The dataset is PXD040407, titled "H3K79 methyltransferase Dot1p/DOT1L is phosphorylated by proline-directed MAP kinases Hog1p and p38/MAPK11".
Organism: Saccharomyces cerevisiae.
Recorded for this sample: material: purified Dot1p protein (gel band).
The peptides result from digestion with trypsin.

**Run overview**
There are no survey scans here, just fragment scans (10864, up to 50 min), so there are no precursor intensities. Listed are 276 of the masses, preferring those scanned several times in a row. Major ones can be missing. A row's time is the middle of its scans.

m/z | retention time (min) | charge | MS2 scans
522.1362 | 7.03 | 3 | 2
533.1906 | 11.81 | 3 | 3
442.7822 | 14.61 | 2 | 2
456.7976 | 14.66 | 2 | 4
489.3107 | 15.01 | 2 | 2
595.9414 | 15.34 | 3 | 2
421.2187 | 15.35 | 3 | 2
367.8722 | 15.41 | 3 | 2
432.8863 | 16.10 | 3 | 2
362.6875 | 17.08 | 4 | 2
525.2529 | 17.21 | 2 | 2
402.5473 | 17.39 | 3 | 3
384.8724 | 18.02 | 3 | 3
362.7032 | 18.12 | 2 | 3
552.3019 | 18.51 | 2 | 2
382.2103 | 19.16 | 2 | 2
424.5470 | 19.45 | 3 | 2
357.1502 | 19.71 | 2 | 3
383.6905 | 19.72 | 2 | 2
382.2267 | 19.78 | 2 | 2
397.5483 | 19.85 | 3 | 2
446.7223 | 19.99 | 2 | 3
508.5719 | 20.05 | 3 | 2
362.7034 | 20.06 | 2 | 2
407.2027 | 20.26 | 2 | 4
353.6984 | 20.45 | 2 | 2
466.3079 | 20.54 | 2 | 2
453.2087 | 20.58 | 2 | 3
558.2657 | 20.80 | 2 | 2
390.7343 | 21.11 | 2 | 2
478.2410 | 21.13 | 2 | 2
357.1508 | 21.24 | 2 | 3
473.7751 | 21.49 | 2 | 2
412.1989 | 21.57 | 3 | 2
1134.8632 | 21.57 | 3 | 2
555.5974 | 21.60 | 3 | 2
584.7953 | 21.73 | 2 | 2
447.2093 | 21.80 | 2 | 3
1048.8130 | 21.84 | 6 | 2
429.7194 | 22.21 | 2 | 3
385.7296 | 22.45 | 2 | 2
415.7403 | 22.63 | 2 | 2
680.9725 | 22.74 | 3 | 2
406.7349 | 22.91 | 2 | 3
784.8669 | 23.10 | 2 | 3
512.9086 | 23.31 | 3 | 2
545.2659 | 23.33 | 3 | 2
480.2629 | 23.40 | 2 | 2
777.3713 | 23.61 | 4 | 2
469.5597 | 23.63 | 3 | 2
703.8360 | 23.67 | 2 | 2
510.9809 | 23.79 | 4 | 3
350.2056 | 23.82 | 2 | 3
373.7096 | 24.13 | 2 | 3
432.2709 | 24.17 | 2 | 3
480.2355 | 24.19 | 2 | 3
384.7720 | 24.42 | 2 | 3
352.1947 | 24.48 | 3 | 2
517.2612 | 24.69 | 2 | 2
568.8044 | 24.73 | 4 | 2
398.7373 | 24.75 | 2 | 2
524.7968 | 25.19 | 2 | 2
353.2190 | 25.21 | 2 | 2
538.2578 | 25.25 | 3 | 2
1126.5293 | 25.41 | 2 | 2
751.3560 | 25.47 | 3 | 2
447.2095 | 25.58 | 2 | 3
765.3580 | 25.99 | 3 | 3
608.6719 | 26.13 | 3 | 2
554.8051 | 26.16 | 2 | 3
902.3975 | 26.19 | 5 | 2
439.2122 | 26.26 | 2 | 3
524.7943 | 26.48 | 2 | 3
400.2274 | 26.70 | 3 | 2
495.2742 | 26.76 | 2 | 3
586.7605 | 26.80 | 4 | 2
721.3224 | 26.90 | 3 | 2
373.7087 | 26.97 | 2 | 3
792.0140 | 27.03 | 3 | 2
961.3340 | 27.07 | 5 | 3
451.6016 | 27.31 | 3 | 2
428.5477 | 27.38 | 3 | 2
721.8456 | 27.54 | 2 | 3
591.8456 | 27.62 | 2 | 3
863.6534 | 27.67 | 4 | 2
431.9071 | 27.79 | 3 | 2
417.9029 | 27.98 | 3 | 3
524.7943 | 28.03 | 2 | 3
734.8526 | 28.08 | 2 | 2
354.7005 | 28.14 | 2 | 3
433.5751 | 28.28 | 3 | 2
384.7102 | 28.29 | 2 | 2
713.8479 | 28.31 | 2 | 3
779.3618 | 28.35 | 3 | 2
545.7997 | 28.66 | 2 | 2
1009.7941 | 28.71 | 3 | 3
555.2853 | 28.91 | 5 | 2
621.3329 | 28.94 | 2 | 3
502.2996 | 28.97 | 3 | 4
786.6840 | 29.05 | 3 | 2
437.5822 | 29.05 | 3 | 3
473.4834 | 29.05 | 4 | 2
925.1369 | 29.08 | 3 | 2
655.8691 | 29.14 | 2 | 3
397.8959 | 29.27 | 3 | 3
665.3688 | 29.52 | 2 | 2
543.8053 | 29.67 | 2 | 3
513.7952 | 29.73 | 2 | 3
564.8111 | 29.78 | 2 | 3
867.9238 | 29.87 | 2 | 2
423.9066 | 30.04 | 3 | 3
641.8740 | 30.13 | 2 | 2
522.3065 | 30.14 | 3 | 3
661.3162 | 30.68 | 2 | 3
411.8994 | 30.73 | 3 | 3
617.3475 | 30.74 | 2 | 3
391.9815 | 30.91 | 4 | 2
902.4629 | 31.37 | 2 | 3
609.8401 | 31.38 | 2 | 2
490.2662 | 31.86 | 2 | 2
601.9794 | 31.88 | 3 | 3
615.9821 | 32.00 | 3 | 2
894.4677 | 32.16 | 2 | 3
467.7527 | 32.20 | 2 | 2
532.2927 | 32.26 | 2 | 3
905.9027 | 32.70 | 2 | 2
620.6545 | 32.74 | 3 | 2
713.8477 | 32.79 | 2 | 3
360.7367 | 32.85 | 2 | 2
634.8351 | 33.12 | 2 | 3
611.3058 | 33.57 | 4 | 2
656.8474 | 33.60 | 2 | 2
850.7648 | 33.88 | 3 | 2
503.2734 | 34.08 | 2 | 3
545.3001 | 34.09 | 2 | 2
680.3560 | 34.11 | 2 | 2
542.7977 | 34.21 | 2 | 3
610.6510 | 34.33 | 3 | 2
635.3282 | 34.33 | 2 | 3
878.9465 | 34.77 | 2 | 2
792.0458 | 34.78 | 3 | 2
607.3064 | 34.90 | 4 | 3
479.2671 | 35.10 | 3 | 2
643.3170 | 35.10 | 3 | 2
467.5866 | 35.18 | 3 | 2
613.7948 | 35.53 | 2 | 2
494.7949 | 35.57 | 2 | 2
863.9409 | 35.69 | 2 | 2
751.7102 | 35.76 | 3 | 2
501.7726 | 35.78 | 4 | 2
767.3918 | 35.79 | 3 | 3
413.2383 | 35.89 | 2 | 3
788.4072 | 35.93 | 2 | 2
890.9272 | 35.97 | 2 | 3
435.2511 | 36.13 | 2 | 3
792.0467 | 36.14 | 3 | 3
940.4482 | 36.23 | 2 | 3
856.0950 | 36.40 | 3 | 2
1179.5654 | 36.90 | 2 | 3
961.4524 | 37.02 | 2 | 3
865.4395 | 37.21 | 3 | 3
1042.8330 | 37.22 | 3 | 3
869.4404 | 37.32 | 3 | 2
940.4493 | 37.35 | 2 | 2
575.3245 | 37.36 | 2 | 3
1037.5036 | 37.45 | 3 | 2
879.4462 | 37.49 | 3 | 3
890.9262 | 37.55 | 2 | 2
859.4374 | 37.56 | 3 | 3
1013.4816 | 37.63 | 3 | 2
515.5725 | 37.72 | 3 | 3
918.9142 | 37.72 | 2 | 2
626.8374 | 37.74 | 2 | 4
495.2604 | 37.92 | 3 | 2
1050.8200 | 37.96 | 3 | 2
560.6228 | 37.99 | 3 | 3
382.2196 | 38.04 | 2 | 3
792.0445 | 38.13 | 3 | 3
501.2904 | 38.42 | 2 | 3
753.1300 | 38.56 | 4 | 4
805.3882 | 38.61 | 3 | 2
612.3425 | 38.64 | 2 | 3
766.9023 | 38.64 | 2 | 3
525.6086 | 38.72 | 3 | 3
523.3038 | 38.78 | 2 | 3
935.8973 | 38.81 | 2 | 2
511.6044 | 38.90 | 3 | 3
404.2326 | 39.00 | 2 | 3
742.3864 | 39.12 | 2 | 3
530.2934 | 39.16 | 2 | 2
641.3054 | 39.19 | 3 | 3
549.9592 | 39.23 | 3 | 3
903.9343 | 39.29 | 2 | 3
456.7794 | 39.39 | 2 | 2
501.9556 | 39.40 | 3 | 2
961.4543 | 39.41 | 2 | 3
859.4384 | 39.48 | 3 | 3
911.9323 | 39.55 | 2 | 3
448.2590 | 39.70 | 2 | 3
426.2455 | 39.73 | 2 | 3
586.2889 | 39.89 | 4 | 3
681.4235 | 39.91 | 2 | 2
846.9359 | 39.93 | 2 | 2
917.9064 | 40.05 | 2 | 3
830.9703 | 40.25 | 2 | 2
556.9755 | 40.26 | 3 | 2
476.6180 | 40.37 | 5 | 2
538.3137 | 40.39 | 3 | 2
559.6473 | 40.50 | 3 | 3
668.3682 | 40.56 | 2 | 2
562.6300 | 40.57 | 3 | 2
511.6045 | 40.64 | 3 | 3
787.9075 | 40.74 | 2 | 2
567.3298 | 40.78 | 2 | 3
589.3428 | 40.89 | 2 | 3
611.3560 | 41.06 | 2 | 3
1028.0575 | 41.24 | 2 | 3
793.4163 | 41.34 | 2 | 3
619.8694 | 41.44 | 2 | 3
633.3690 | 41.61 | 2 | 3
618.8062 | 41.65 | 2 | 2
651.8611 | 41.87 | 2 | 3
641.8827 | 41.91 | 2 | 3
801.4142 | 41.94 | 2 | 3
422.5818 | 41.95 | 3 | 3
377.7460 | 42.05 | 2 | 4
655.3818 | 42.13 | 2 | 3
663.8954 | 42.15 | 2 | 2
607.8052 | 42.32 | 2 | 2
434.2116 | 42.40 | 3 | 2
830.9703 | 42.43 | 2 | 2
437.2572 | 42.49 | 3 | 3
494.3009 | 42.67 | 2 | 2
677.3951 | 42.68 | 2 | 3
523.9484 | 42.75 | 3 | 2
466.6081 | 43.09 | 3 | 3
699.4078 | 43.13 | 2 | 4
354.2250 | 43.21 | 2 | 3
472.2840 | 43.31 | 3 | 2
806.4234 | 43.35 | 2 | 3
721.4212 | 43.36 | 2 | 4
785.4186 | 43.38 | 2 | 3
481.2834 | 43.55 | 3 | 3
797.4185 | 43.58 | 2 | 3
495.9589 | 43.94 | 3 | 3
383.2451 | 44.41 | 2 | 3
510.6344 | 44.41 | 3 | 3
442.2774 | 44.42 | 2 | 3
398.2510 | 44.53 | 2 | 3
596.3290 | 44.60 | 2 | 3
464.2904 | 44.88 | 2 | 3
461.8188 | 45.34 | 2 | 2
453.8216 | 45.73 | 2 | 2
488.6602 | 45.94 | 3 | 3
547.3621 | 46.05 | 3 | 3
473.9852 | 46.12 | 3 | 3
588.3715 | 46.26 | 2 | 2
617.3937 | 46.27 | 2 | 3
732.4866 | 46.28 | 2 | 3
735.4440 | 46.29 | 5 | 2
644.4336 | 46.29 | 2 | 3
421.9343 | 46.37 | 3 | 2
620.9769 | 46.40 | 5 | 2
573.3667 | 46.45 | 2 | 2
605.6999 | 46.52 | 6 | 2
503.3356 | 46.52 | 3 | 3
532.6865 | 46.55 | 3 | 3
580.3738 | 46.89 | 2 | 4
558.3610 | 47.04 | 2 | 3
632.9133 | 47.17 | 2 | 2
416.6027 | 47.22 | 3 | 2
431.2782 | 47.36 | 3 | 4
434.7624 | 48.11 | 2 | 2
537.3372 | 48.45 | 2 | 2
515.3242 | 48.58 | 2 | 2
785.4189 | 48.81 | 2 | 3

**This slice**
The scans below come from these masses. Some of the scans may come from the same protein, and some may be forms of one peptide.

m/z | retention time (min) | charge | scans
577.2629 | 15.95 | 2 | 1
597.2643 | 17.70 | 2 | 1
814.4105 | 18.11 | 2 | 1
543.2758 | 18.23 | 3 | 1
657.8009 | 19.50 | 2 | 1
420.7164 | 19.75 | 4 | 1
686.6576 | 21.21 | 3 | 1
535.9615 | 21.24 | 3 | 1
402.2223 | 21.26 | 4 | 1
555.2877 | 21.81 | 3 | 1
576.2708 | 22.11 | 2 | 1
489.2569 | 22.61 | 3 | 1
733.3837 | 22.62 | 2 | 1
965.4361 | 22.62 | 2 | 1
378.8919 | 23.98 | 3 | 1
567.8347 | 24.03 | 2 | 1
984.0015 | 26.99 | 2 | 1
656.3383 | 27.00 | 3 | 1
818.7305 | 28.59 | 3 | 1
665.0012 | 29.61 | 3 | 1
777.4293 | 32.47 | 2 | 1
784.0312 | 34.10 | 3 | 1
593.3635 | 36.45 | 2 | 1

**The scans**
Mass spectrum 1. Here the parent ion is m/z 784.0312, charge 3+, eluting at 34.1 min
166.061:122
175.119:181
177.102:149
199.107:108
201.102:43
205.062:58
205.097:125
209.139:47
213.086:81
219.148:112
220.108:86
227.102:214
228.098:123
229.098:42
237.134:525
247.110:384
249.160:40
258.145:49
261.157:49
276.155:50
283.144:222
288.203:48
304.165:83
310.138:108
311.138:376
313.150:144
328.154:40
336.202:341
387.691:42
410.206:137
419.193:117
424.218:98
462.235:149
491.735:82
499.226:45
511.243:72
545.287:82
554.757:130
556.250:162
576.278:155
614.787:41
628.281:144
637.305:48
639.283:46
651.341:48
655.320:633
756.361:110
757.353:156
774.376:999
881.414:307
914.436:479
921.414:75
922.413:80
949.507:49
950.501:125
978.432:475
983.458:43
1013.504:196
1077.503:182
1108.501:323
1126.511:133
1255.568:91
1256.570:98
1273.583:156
Proposed sequence: VHVGFDPETGSFVGM[+15.9949]PTNWEK [99%]
Explained peaks: y2 (276.155); y3 (462.235); y4 (576.278); y6 (774.376); y6²⁺ (387.691); y7 (921.414); y8 (978.432); y9 (1077.503); b2 (237.134); b3 (336.202); b6 (655.320); b8 (881.414); b9²⁺ (491.735); b11 (1126.511); b12 (1273.583); y2-H2O (258.145); y6-H2O (756.361); y6-NH3 (757.353); y8-CH4SO (914.436); y9-CH4SO (1013.504); b10-H2O²⁺ (511.243); b11-H2O (1108.501); b11-H2O²⁺ (554.757); b12-H2O (1255.568); a2 (209.139); internal GF-CO (177.102); internal PT (199.107); internal GM[+15.9949] (205.062); internal GF (205.097); internal DP (213.086); internal PE (227.102); internal VGF (304.165); internal PTN (313.150); internal VGFD (419.193); internal PTNW (499.226); y7 M+1 (922.413); b12-H2O M+1 (1256.570)

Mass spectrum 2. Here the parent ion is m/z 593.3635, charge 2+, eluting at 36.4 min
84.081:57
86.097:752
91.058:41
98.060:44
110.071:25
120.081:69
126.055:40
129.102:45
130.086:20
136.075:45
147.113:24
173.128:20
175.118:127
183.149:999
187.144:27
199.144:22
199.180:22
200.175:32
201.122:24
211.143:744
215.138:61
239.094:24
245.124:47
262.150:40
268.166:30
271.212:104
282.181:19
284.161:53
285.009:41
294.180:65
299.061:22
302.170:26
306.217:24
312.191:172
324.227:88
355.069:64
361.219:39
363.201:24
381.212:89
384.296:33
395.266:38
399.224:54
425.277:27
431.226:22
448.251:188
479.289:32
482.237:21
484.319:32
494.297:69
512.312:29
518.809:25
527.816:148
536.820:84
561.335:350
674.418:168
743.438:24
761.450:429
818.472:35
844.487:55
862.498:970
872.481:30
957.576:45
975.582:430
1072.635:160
Proposed sequence: IPLTSIISVSR [99%]
Explained peaks: y1 (175.118); y2 (262.150); y3 (361.219); y4 (448.251); y5 (561.335); y6 (674.418); y7 (761.450); y8 (862.498); y9 (975.582); y10 (1072.635); y10²⁺ (536.820); b2 (211.143); b3 (324.227); b4 (425.277); b5 (512.312); y2-NH3 (245.124); y4-NH3 (431.226); y7-H2O (743.438); y8-H2O (844.487); y9-H2O (957.576); y9-H2O²⁺ (479.289); y10-H2O²⁺ (527.816); b3-H2O (306.217); b5-H2O (494.297); a2 (183.149); internal SI-CO (173.128); internal LT-CO (187.144); internal SI (201.122); internal LT (215.138); internal LTS-H2O (284.161); internal PLT-H2O (294.180); internal LTS (302.170); internal PLT (312.191); internal PLTS (399.224); imm. L/I (86.097)

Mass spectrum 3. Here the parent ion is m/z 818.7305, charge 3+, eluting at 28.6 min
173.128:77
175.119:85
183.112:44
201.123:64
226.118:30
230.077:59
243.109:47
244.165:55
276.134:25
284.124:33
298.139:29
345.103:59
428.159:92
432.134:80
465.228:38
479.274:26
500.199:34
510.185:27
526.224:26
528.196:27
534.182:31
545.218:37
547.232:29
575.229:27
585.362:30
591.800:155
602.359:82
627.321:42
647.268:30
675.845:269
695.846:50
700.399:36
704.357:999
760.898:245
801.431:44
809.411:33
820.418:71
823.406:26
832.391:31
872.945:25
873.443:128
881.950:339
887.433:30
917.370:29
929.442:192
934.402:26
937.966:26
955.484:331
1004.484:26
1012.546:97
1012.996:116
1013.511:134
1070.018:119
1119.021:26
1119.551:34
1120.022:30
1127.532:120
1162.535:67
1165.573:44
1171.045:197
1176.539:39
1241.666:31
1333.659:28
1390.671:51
Proposed sequence: ISDNDFQNIGPAPRPPSSNSQGR [99%]
Explained peaks: y1 (175.119); y8 (832.391); y9 (929.442); y9²⁺ (465.228); y11²⁺ (591.800); y12²⁺ (627.321); y13²⁺ (675.845); y14²⁺ (704.357); y15²⁺ (760.898); y17²⁺ (881.950); y18²⁺ (955.484); y19²⁺ (1012.996); y20²⁺ (1070.018); y21²⁺ (1127.532); y22²⁺ (1171.045); b2 (201.123); b5 (545.218); b19²⁺ (1004.484); y11-NH3 (1165.573); y13-NH3 (1333.659); y14-NH3 (1390.671); y14-NH3²⁺ (695.846); y16-NH3²⁺ (809.411); y17-H2O²⁺ (872.945); y17-NH3²⁺ (873.443); y21-NH3²⁺ (1119.021); y22-NH3²⁺ (1162.535); b2-H2O (183.112); b3-H2O (298.139); b5-NH3 (528.196); b8-NH3 (917.370); a2 (173.128); internal GPA (226.118); internal DN (230.077); internal QN (243.109); internal FQ (276.134); internal DND (345.103); internal SDND (432.134)

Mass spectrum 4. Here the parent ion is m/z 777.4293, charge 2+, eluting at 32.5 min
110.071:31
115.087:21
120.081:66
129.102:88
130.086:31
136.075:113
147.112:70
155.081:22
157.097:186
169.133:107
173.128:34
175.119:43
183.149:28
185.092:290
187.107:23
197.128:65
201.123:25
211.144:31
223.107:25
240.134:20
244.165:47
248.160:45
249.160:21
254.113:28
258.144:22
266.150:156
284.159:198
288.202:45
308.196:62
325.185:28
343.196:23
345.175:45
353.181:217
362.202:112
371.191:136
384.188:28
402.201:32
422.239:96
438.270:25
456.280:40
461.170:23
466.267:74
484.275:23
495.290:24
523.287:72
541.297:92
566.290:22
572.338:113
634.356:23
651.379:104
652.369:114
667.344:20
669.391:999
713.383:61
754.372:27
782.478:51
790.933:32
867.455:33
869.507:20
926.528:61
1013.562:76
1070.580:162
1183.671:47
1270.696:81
Proposed sequence: SPVSLGSGSLPPINTK [99%]
Explained peaks: y1 (147.112); y2 (248.160); y3 (362.202); y5 (572.338); y6 (669.391); y7 (782.478); y8 (869.507); y9 (926.528); y10 (1013.562); y11 (1070.580); y12 (1183.671); y13 (1270.696); b2 (185.092); b3 (284.159); b4 (371.191); b5 (484.275); b6 (541.297); y1-H2O (129.102); y1-NH3 (130.086); y3-NH3 (345.175); y6-H2O (651.379); y6-NH3 (652.369); b3-H2O (266.150); b4-H2O (353.181); b5-H2O (466.267); b6-H2O (523.287); b8-H2O (667.344); b9-H2O (754.372); b10-H2O (867.455); a2 (157.097); a4 (343.196); a5 (456.280); internal PV-CO (169.133); internal SL-CO (173.128); internal LP-CO (183.149); internal VS (187.107); internal PV (197.128); internal SL (201.123); internal LP (211.144); internal SLG-H2O (240.134); internal SLG (258.144); internal LPP (308.196); internal PIN (325.185); internal PPIN (422.239)

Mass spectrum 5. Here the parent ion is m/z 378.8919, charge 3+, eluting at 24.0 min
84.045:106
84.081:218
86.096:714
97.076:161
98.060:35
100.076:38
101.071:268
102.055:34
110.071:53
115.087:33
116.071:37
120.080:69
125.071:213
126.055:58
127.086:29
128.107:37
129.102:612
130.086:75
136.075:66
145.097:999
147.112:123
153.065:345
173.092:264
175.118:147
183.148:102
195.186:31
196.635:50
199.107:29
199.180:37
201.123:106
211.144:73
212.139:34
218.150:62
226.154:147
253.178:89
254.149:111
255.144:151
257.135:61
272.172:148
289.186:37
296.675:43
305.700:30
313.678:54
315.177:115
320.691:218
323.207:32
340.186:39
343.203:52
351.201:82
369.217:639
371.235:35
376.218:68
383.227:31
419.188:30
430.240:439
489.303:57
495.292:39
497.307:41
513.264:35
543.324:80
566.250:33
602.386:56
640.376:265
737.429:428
Proposed sequence: TAPKPPISAPR [99%]
Explained peaks: y1 (175.118); y2 (272.172); y4 (430.240); y5 (543.324); y6 (640.376); y6²⁺ (320.691); y7 (737.429); y7²⁺ (369.217); b2 (173.092); b5 (495.292); b6²⁺ (296.675); y2-NH3 (255.144); a2 (145.097); internal PI-CO (183.148); internal IS (201.123); internal PI (211.144); internal PK (226.154); internal PKP (323.207); imm. K-NH3 (84.081); imm. L/I (86.096)

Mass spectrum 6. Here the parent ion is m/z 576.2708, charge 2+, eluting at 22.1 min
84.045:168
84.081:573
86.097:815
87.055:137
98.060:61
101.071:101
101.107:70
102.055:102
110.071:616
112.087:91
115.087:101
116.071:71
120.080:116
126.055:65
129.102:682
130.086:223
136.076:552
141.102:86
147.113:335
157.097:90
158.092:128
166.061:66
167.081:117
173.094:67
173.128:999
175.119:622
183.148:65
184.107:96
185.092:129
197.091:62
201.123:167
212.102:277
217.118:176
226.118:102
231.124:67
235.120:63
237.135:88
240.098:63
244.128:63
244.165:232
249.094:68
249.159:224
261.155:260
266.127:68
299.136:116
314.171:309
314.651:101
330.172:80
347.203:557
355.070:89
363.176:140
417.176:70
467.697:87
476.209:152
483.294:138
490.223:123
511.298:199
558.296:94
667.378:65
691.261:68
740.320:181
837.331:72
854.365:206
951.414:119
Proposed sequence: SLPNSYNDNK [99%]
Explained peaks: y1 (147.113); y2 (261.155); y4 (490.223); y6 (740.320); y7 (854.365); y8 (951.414); y8²⁺ (476.209); b2 (201.123); y1-H2O (129.102); y1-NH3 (130.086); y2-NH3 (244.128); y7-NH3 (837.331); y8-NH3²⁺ (467.697); a2 (173.128); internal PNS (299.136); imm. K-NH3 (84.081); imm. L/I (86.097); imm. N (87.055); imm. K (101.107); imm. Y (136.076)

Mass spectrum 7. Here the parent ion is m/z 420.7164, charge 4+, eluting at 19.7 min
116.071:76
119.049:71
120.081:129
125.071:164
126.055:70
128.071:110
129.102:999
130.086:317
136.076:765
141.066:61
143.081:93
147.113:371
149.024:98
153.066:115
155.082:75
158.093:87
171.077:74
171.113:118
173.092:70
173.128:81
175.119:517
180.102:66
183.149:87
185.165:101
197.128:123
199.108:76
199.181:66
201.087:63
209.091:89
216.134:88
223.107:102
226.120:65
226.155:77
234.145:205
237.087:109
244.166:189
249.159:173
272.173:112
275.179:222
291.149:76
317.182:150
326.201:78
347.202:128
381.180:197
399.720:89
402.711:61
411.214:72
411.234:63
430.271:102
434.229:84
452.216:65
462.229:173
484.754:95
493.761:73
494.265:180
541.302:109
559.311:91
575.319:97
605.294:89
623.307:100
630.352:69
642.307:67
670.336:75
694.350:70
Proposed sequence: KPARPTM[+15.9949]STAEIM[+15.9949]SK [99%]
Explained peaks: y1 (147.113); y2 (234.145); y3 (381.180); y4 (494.265); y5 (623.307); y6 (694.350); b2 (226.155); b6²⁺ (326.201); b7²⁺ (399.720); b9²⁺ (493.761); y1-H2O (129.102); y1-NH3 (130.086); y2-H2O (216.134); y3-CH4SO (317.182); y5-CH4SO (559.311); y5-H2O (605.294); b8-H2O²⁺ (434.229); b9-H2O²⁺ (484.754); internal PARPTM[+15.9949] (670.336)

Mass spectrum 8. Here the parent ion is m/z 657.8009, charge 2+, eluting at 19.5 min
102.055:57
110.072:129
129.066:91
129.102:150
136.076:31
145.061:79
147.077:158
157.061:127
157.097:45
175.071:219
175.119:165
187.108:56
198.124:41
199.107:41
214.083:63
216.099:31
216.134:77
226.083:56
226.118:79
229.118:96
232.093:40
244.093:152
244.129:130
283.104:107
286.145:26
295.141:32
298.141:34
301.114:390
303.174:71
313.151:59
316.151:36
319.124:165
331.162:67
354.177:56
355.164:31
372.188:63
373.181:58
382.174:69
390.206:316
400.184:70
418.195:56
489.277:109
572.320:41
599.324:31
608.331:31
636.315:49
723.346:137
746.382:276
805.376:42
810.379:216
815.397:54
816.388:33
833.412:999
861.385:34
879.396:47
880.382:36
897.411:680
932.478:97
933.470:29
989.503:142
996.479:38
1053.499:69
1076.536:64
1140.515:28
Proposed sequence: SSSGVSSSM[+15.9949]VSQR [99%]
Explained peaks: y1 (175.119); y2 (303.174); y3 (390.206); y4 (489.277); y5 (636.315); y6 (723.346); y7 (810.379); y8 (897.411); y9 (996.479); y10 (1053.499); b2 (175.071); b4 (319.124); b5 (418.195); y3-NH3 (373.181); y7-CH4SO (746.382); y8-CH4SO (833.412); y8-H2O (879.396); y8-NH3 (880.382); y9-CH4SO (932.478); y10-CH4SO (989.503); y11-CH4SO (1076.536); b2-H2O (157.061); b3-H2O (244.093); b4-H2O (301.114); b5-H2O (400.184); a2 (147.077); internal GV-CO (129.102); internal SG (145.061); internal GV (157.097); internal VS (187.108); internal SSG-H2O (214.083); internal SQ (216.099); internal SGV-H2O (226.118); internal SSG (232.093); internal SGV (244.129); internal SSGV (331.162)

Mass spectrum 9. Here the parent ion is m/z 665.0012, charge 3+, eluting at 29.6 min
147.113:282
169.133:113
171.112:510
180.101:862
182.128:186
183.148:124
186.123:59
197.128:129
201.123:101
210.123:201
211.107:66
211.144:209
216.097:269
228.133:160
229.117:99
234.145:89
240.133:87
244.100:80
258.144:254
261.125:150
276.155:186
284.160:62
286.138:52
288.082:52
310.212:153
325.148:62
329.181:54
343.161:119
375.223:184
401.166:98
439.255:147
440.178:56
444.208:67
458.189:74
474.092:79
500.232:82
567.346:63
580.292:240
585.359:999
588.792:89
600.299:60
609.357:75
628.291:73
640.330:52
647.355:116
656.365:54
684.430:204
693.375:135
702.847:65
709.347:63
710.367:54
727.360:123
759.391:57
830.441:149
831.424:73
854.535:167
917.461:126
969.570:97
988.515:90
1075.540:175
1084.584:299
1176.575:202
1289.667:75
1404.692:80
Proposed sequence: LM[+15.9949]SQLDLTSASHLGTSTSK [99%]
Explained peaks: y1 (147.113); y2 (234.145); y6 (580.292); y7 (693.375); y8 (830.441); y9 (917.461); y10 (988.515); y11 (1075.540); y12 (1176.575); y12²⁺ (588.792); y13 (1289.667); y14 (1404.692); y14²⁺ (702.847); y15²⁺ (759.391); b2 (261.125); b2-CH4SO (197.128); b3-CH4SO (284.160); b6-CH4SO (640.330); b14-NH3²⁺ (727.360); internal SQL (329.181); internal SQLD (444.208)

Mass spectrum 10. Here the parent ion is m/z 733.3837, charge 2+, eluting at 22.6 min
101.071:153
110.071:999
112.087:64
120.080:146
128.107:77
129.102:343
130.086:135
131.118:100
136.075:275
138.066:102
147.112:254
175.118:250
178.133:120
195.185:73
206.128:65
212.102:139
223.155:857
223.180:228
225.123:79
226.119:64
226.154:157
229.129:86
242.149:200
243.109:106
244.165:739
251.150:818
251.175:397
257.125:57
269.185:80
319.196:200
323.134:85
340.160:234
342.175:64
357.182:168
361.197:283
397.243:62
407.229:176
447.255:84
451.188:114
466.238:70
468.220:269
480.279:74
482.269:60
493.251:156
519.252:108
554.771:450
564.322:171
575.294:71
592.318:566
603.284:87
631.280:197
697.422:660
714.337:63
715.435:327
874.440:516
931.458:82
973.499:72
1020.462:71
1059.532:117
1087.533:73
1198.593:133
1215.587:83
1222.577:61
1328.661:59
Proposed sequence: HLQNVPNQQYPK [99%]
Explained peaks: y1 (147.112); y2 (244.165); y3 (407.229); y7 (874.440); y8 (973.499); b2 (251.150); b4 (493.251); b5 (592.318); b8²⁺ (466.238); b9 (1059.532); y1-H2O (129.102); y1-NH3 (130.086); y2-H2O (226.154); y10-NH3 (1198.593); b3-H2O (361.197); b5-NH3 (575.294); b10-NH3²⁺ (603.284); a2 (223.155); a5 (564.322); internal PN (212.102); internal QQ-CO (229.129); internal LQ (242.149); internal QN (243.109); internal QQ (257.125); internal PNQ (340.160); internal QNV (342.175); internal PNQQ (468.220); internal PNQQY (631.280); imm. Q (101.071); imm. H (110.071); imm. Y (136.075)

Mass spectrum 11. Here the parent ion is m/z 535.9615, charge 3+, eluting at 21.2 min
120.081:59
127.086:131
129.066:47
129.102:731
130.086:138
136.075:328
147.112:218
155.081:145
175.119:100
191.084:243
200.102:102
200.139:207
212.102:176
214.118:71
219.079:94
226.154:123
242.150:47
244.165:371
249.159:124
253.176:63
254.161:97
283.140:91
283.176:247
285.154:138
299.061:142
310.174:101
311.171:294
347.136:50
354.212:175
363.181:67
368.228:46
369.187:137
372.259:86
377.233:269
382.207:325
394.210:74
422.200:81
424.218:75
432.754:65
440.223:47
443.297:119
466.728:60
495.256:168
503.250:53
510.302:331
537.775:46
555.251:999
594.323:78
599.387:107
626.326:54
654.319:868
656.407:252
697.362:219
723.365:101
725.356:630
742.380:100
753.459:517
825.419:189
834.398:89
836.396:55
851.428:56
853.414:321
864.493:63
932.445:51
Proposed sequence: RPDADVAQPGGVAKPK [99%]
Explained peaks: y1 (147.112); y2 (244.165); y3 (372.259); y4 (443.297); y6 (599.387); y7 (656.407); y8 (753.459); y8²⁺ (377.233); b2 (254.161); b3 (369.187); b4 (440.223); b5 (555.251); b6 (654.319); b7 (725.356); b7²⁺ (363.181); b8 (853.414); y1-H2O (129.102); y1-NH3 (130.086); y2-H2O (226.154); y9-NH3 (864.493); y9-NH3²⁺ (432.754); b4-NH3²⁺ (212.102); b9-H2O²⁺ (466.728); a6 (626.326); a7 (697.362); a8 (825.419); internal PG-CO (127.086); internal PG (155.081); internal AQ (200.102); internal AK (200.139); internal GGV (214.118); internal QPG (283.140); internal GGVA (285.154); internal PGGV (311.171); internal PGGVA (382.207); internal PGGVAK (510.302)
Probably co-isolated: M[+15.9949]AQEVANYK [z=2] - b2 (219.079); y2 (310.174); b3 (347.136); y3 (424.218); y4 (495.256); y5 (594.323); y6 (723.365); y7 (851.428)

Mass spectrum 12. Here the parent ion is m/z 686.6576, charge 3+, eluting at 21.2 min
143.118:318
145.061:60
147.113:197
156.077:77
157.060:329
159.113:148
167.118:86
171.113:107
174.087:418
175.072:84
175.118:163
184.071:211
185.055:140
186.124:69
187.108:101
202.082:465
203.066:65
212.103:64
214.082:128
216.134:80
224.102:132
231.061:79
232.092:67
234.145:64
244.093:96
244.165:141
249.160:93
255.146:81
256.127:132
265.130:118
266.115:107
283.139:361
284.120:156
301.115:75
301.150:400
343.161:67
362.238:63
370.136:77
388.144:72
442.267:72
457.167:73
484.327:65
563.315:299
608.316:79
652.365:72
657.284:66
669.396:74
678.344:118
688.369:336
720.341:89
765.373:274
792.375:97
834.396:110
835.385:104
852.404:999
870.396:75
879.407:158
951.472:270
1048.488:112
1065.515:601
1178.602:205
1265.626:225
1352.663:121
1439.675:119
Proposed sequence: NSVSSGSSSSLNVSSDSNSKK [98%]
Explained peaks: y1 (147.113); y3 (362.238); y5 (563.315); y6 (678.344); y7 (765.373); y8 (852.404); y9 (951.472); y10 (1065.515); y11 (1178.602); y12 (1265.626); y13 (1352.663); y16²⁺ (792.375); y18²⁺ (879.407); b2 (202.082); b3 (301.150); y8-H2O (834.396); y8-NH3 (835.385); y10-NH3 (1048.488); y18-H2O²⁺ (870.396); b2-H2O (184.071); b2-NH3 (185.055); b3-H2O (283.139); b3-NH3 (284.120); a2 (174.087); internal SG (145.061); internal SS-H2O (157.060); internal SV-CO (159.113); internal SS (175.072); internal SV (187.108); internal SD (203.066); internal SSG-H2O (214.082); internal SK (216.134); internal SSG (232.092)

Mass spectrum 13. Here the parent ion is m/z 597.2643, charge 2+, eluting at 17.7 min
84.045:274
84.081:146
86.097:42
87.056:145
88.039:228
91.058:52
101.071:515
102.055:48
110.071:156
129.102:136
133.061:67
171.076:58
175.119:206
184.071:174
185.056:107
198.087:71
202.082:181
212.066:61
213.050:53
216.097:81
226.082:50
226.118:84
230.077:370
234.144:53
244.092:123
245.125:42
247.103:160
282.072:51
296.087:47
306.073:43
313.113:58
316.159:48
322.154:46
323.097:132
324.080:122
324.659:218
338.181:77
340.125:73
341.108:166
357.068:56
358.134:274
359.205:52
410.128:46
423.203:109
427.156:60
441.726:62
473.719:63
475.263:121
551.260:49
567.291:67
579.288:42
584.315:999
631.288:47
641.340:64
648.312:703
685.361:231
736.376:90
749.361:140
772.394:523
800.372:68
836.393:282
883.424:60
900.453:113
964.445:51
Proposed sequence: NDQSTPQTM[+15.9949]R [99%]
Explained peaks: y1 (175.119); y2 (322.154); y3 (423.203); y4 (551.260); y5 (648.312); y5²⁺ (324.659); y6 (749.361); y7 (836.393); y8 (964.445); b2 (230.077); b3 (358.134); y3-CH4SO (359.205); y5-CH4SO (584.315); y5-NH3 (631.288); y6-CH4SO (685.361); y7-CH4SO (772.394); y8-CH4SO (900.453); y8-H2O²⁺ (473.719); b2-H2O (212.066); b2-NH3 (213.050); b3-H2O (340.125); b3-NH3 (341.108); b4-H2O (427.156); a1 (87.056); a2 (202.082); imm. Q-NH3 (84.045); imm. D (88.039); imm. Q (101.071)

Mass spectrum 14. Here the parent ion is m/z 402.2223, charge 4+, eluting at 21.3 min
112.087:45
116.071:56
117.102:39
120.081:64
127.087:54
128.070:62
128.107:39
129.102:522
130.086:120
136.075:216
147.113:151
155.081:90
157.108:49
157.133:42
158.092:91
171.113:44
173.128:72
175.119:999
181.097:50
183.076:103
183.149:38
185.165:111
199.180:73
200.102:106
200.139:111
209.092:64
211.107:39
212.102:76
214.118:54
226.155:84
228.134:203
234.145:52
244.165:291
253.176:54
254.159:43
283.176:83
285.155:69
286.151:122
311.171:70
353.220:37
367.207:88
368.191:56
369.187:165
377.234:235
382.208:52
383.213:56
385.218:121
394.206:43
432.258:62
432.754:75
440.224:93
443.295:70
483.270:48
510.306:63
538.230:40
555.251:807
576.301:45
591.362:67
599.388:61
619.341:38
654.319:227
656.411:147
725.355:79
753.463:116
Same neutral mass as scan 11, at another charge and at about the same time. Recurring here: scan 11's b7, y1, y2, y4, y6, y7, y8 and y8²⁺.
Proposed sequence: RPDADVAQPGGVAKPK [99%]
Explained peaks: y1 (147.113); y2 (244.165); y4 (443.295); y6 (599.388); y7 (656.411); y8 (753.463); y8²⁺ (377.234); b2 (254.159); b3 (369.187); b4 (440.224); b5 (555.251); b6 (654.319); b7 (725.355); y1-H2O (129.102); y1-NH3 (130.086); y2-H2O (226.155); y9-NH3²⁺ (432.754); b4-NH3²⁺ (212.102); b5-NH3 (538.230); internal GGV (214.118); internal GVA (228.134); internal GGVA (285.155); internal PGGV (311.171); internal PGGVA (382.208); internal PGGVAK (510.306); imm. R-NH3 (112.087)

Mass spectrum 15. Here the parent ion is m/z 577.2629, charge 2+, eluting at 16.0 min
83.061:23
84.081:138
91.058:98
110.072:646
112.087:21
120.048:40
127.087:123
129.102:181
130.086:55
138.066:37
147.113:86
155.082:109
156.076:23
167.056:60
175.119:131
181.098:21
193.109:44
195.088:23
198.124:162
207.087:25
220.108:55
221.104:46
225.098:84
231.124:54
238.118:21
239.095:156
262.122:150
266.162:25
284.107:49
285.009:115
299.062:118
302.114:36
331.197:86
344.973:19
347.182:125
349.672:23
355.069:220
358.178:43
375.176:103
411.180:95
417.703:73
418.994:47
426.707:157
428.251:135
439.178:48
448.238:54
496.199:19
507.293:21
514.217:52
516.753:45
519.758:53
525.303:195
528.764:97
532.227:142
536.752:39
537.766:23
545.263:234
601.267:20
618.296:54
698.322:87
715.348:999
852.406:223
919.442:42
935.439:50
Proposed sequence: GPM[+15.9949]HPNNSQR [99%]
Explained peaks: y1 (175.119); y5 (618.296); y6 (715.348); y6²⁺ (358.178); y7 (852.406); y7²⁺ (426.707); b2 (155.082); b3 (302.114); b4 (439.178); y5-NH3 (601.267); y6-NH3 (698.322); y7-H2O²⁺ (417.703); y8-CH4SO (935.439); b3-CH4SO (238.118); b3-H2O (284.107); b4-CH4SO (375.176); a2 (127.087); a4 (411.180); prec-CH4SO²⁺ (545.263); internal M[+15.9949]HPN (496.199); imm. H (110.072); imm. R-NH3 (112.087)

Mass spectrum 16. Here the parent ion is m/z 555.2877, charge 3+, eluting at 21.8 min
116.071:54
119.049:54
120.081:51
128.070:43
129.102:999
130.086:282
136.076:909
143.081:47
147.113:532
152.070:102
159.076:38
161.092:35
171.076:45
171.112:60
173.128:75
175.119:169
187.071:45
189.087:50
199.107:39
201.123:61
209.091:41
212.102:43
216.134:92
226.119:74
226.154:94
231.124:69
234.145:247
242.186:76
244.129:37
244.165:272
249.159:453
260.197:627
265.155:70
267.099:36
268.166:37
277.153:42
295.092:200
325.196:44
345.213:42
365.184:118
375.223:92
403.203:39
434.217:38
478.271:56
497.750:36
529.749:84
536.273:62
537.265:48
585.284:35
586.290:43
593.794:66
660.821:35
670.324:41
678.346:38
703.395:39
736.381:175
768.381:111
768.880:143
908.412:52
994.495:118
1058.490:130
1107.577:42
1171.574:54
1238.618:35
Against scan 7, the neutral mass is about 16.00 Da lighter. Shared peaks include scan 7's b2, y1 and y2. Moved by the same mass: that scan's y3 to 365.184, y4 to 478.271, y6 to 678.346.
Proposed sequence: KPARPTM[+15.9949]STAEIMSK [99%]
Explained peaks: y1 (147.113); y2 (234.145); y3 (365.184); y4 (478.271); y6 (678.346); y14²⁺ (768.381); b2 (226.154); b11²⁺ (593.794); y1-H2O (129.102); y1-NH3 (130.086); y2-H2O (216.134); y4-NH3²⁺ (231.124); y14-CH4SO²⁺ (736.381); b11-NH3²⁺ (585.284); internal PAR (325.196); y14²⁺ M+1 (768.880)

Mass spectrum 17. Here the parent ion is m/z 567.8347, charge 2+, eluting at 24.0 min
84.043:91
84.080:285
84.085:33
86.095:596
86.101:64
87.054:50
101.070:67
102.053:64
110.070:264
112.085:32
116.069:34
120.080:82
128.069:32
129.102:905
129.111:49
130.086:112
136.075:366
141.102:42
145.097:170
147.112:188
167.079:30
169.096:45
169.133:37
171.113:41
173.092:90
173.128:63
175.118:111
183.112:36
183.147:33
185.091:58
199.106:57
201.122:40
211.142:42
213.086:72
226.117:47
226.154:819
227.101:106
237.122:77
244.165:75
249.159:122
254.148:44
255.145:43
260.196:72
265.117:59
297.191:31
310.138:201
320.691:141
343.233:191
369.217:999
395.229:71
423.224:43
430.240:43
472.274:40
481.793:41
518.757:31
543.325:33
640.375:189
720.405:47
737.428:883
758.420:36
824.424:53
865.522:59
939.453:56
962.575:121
Same neutral mass as scan 5, at another charge and at about the same time. Recurring here: scan 5's b2, y1, y4, y5, y6, y6²⁺, y7 and y7²⁺.
Proposed sequence: TAPKPPISAPR [99%]
Explained peaks: y1 (175.118); y4 (430.240); y5 (543.325); y6 (640.375); y6²⁺ (320.691); y7 (737.428); y7²⁺ (369.217); y8 (865.522); y9 (962.575); y9²⁺ (481.793); b2 (173.092); y2-NH3 (255.145); y7-NH3 (720.405); a2 (145.097); internal APK (297.191); internal PPIS (395.229); imm. K-NH3 (84.080); imm. L/I (86.095); imm. R-NH3 (112.085)

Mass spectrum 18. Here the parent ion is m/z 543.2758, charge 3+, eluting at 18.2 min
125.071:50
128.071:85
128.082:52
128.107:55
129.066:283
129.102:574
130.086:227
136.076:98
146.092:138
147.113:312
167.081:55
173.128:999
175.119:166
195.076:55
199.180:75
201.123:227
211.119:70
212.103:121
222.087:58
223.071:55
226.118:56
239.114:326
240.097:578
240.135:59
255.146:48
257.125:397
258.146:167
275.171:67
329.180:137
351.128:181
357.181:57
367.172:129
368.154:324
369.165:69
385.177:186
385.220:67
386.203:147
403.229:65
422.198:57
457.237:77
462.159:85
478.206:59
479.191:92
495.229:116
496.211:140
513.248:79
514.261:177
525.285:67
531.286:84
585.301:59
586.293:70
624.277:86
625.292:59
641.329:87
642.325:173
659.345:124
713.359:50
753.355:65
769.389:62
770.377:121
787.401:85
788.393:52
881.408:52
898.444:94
Proposed sequence: SLQQQQQQQQQQK [99%]
Explained peaks: y1 (147.113); y2 (275.171); y3 (403.229); y4 (531.286); y5 (659.345); y6 (787.401); y9²⁺ (586.293); b2 (201.123); b3 (329.180); b4 (457.237); b5 (585.301); b6 (713.359); y1-H2O (129.102); y1-NH3 (130.086); y2-NH3 (258.146); y3-H2O (385.220); y3-NH3 (386.203); y4-NH3 (514.261); y5-NH3 (642.325); y6-NH3 (770.377); y7-NH3 (898.444); a2 (173.128)

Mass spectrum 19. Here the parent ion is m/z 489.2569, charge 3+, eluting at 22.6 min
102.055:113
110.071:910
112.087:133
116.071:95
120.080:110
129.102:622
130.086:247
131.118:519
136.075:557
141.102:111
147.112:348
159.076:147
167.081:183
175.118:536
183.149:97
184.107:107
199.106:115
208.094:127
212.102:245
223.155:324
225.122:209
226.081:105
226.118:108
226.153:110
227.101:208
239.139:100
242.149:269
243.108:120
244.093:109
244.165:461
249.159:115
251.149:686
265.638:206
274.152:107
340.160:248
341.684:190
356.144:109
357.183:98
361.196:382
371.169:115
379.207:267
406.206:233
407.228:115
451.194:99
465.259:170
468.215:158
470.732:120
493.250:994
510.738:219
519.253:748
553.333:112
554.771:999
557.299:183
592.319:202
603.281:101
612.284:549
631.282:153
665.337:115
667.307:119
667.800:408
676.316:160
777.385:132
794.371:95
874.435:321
The same neutral mass as scan 10, at another charge and at about the same time. The peaks in common include that scan's b2, b4, b5, y1, y2, y3 and y7.
Proposed sequence: HLQNVPNQQYPK [99%]
Explained peaks: y1 (147.112); y2 (244.165); y3 (407.228); y6 (777.385); y7 (874.435); b2 (251.149); b3 (379.207); b4 (493.250); b5 (592.319); y1-H2O (129.102); y1-NH3 (130.086); y2-H2O (226.153); b3-H2O (361.196); b10-NH3²⁺ (603.281); a2 (223.155); internal PNQ (340.160); internal NQQ (371.169); internal PNQQ (468.215); internal PNQQY (631.282); imm. H (110.071); imm. Y (136.075)

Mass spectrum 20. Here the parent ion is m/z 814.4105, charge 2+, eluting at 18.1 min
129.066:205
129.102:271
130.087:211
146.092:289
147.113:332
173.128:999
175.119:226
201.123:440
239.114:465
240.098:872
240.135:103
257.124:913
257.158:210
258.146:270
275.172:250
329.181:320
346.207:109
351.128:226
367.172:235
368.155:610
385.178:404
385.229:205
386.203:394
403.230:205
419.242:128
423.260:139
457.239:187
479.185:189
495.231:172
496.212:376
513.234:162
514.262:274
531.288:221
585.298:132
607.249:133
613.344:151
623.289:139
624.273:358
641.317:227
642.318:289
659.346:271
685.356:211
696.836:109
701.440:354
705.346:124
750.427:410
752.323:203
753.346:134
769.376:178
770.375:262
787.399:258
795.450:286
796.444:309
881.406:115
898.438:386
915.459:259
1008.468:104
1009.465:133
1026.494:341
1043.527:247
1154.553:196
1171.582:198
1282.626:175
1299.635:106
Same neutral mass as scan 18, in a different charge state and at about the same time. The peaks in common include scan 18's b4, b5, y1, y2, y3, y4, y5 and y6.
Proposed sequence: SLQQQQQQQQQQK [99%]
Explained peaks: y1 (147.113); y2 (275.172); y3 (403.230); y4 (531.288); y5 (659.346); y6 (787.399); y7 (915.459); y8 (1043.527); y9 (1171.582); y10 (1299.635); b2 (201.123); b3 (329.181); b4 (457.239); b5 (585.298); y1-H2O (129.102); y1-NH3 (130.087); y2-H2O (257.158); y2-NH3 (258.146); y3-NH3 (386.203); y4-NH3 (514.262); y5-NH3 (642.318); y6-NH3 (770.375); y7-NH3 (898.438); y8-NH3 (1026.494); y9-NH3 (1154.553); y10-NH3 (1282.626); a2 (173.128); internal QQ (257.124)

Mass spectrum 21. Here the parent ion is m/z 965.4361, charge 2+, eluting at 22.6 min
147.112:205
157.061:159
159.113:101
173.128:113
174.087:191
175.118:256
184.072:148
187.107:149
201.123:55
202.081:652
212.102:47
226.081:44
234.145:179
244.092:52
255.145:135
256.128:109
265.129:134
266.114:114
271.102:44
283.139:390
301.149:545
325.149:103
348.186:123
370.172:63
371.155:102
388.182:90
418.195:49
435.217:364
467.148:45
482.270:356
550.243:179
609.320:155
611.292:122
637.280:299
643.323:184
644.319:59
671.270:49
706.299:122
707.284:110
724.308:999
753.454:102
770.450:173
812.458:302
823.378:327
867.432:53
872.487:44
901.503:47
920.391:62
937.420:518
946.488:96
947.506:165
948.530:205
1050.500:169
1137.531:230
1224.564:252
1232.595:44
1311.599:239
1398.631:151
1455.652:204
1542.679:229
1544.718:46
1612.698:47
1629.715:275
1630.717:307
Relative to scan 12, this peptide measures about 128.09 Da lighter. Shared peaks include that scan's b2, b3 and y1. Shifted by that mass: scan 12's y3 to 234.145 (y2 here), y5 to 435.217 (y4 here), y6 to 550.243 (y5 here), y7 to 637.280 (y6 here), y8 to 724.308 (y7 here).
Proposed sequence: NSVSSGSSSSLNVSSDSNSK [99%]
Explained peaks: y1 (147.112); y2 (234.145); y3 (348.186); y4 (435.217); y5 (550.243); y6 (637.280); y7 (724.308); y8 (823.378); y9 (937.420); y10 (1050.500); y11 (1137.531); y12 (1224.564); y13 (1311.599); y14 (1398.631); y15 (1455.652); y16 (1542.679); y17 (1629.715); b2 (202.081); b3 (301.149); b4 (388.182); b8 (706.299); y4-NH3 (418.195); y7-NH3 (707.284); y9-NH3 (920.391); y17-NH3 (1612.698); b2-H2O (184.072); b3-H2O (283.139); b4-H2O (370.172); b4-NH3 (371.155); a2 (174.087); internal SV-CO (159.113); internal SL-CO (173.128); internal SV (187.107); internal SL (201.123); y17 M+1 (1630.717)

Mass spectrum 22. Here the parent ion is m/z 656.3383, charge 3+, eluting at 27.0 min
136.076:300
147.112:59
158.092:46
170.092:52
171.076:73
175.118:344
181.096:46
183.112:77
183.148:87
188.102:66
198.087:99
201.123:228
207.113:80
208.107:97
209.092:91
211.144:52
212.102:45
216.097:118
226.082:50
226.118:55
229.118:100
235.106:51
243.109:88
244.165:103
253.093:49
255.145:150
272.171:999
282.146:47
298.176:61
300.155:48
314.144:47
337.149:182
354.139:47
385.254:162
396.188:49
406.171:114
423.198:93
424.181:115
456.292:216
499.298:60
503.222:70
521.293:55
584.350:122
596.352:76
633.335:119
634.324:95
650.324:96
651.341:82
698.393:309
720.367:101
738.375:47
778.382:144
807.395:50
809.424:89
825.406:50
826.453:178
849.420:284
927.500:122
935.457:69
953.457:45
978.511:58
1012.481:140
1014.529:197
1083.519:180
Proposed sequence: QPQSPLSSQSTQNQAIPR [99%]
Explained peaks: y1 (175.118); y2 (272.171); y3 (385.254); y4 (456.292); y5 (584.350); y6 (698.393); y7 (826.453); y8 (927.500); y9 (1014.529); b2 (226.118); b6 (651.341); b7 (738.375); b8 (825.406); b9 (953.457); y1-NH3 (158.092); y2-NH3 (255.145); y7-NH3 (809.424); b2-H2O (208.107); b2-NH3 (209.092); b3-NH3 (337.149); b4-H2O (423.198); b4-NH3 (424.181); b6-H2O (633.335); b6-NH3 (634.324); b7-H2O (720.367); b8-H2O (807.395); b9-H2O (935.457); prec-H2O³⁺ (650.324); internal LS-H2O (183.112); internal PL-CO (183.148); internal QS-CO (188.102); internal QS-H2O (198.087); internal LS (201.123); internal PL (211.144); internal QS (216.097); internal QN (243.109); internal SPL (298.176); internal NQA (314.144)

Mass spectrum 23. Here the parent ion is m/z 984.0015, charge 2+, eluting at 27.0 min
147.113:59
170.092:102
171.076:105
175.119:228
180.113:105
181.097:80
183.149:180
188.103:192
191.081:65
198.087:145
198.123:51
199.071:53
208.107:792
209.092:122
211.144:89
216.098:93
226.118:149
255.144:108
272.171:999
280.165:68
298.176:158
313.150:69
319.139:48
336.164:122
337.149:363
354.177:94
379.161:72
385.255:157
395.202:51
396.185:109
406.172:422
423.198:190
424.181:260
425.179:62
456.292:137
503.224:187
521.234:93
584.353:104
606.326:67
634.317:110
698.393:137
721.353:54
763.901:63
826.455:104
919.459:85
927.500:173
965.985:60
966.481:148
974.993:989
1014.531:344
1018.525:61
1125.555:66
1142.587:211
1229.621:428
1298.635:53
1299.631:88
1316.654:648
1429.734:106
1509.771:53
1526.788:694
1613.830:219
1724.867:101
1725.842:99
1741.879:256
Same neutral mass as scan 22, in a different charge state and at about the same time. Shared peaks include scan 22's y2, y3, y4, y5, y6, y7, y8 and y9.
Proposed sequence: QPQSPLSSQSTQNQAIPR [99%]
Explained peaks: y1 (175.119); y2 (272.171); y3 (385.255); y4 (456.292); y5 (584.353); y6 (698.393); y7 (826.455); y8 (927.500); y9 (1014.531); y10 (1142.587); y11 (1229.621); y12 (1316.654); y13 (1429.734); y14 (1526.788); y14²⁺ (763.901); y15 (1613.830); y16 (1741.879); b2 (226.118); b3 (354.177); y2-NH3 (255.144); y10-NH3 (1125.555); y12-H2O (1298.635); y12-NH3 (1299.631); y14-NH3 (1509.771); y16-NH3 (1724.867); b2-H2O (208.107); b2-NH3 (209.092); b3-H2O (336.164); b3-NH3 (337.149); b4-H2O (423.198); b4-NH3 (424.181); b5-NH3 (521.234); b6-NH3 (634.317); b7-NH3 (721.353); a2 (198.123); prec-H2O²⁺ (974.993); internal PL-CO (183.149); internal QS-CO (188.103); internal QS-H2O (198.087); internal PL (211.144); internal QS (216.098); internal SPL-H2O (280.165); internal SPL (298.176); internal PQS (313.150)

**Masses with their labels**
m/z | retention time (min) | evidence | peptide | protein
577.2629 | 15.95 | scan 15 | GPM[+15.9949]HPNNSQR | CLA4
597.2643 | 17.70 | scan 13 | NDQSTPQTM[+15.9949]R | CLA4
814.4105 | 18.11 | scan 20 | SLQQQQQQQQQQK | CLA4
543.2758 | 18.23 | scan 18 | SLQQQQQQQQQQK | CLA4
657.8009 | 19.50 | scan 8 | SSSGVSSSM[+15.9949]VSQR | CLA4
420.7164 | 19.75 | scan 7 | KPARPTM[+15.9949]STAEIM[+15.9949]SK | CLA4
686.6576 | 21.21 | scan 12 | NSVSSGSSSSLNVSSDSNSKK | CLA4
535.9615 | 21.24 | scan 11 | RPDADVAQPGGVAKPK | CLA4
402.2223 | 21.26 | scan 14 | RPDADVAQPGGVAKPK | CLA4
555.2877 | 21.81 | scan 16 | KPARPTM[+15.9949]STAEIMSK | CLA4
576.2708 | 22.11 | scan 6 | SLPNSYNDNK | CLA4
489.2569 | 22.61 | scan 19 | HLQNVPNQQYPK | CLA4
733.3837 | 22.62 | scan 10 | HLQNVPNQQYPK | CLA4
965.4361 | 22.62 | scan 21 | NSVSSGSSSSLNVSSDSNSK | CLA4
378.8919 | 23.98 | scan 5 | TAPKPPISAPR | CLA4
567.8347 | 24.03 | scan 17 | TAPKPPISAPR | CLA4
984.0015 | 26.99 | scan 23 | QPQSPLSSQSTQNQAIPR | CLA4
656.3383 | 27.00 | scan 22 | QPQSPLSSQSTQNQAIPR | CLA4
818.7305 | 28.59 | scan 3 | ISDNDFQNIGPAPRPPSSNSQGR | CLA4
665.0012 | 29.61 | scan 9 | LM[+15.9949]SQLDLTSASHLGTSTSK | CLA4
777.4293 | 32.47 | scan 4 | SPVSLGSGSLPPINTK | CLA4
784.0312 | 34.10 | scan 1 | VHVGFDPETGSFVGM[+15.9949]PTNWEK | CLA4
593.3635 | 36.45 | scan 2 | IPLTSIISVSR | CLA4

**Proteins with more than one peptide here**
- Scans 1, 2, 3, 4, 5, 6, 7, 8, 9, 10, 11, 12, 13, 14, 15, 16, 17, 18, 19, 20, 21, 22 and 23: 17 peptides of Serine/threonine-protein kinase CLA4 (CLA4, P48562). These scans cover residues 10-32, 44-62, 108-118, 135-155, 194-214, 267-276, 286-298, 308-323, 334-345, 360-382, 422-439, 456-466, 488-497 and 502-532 of its 842 residues.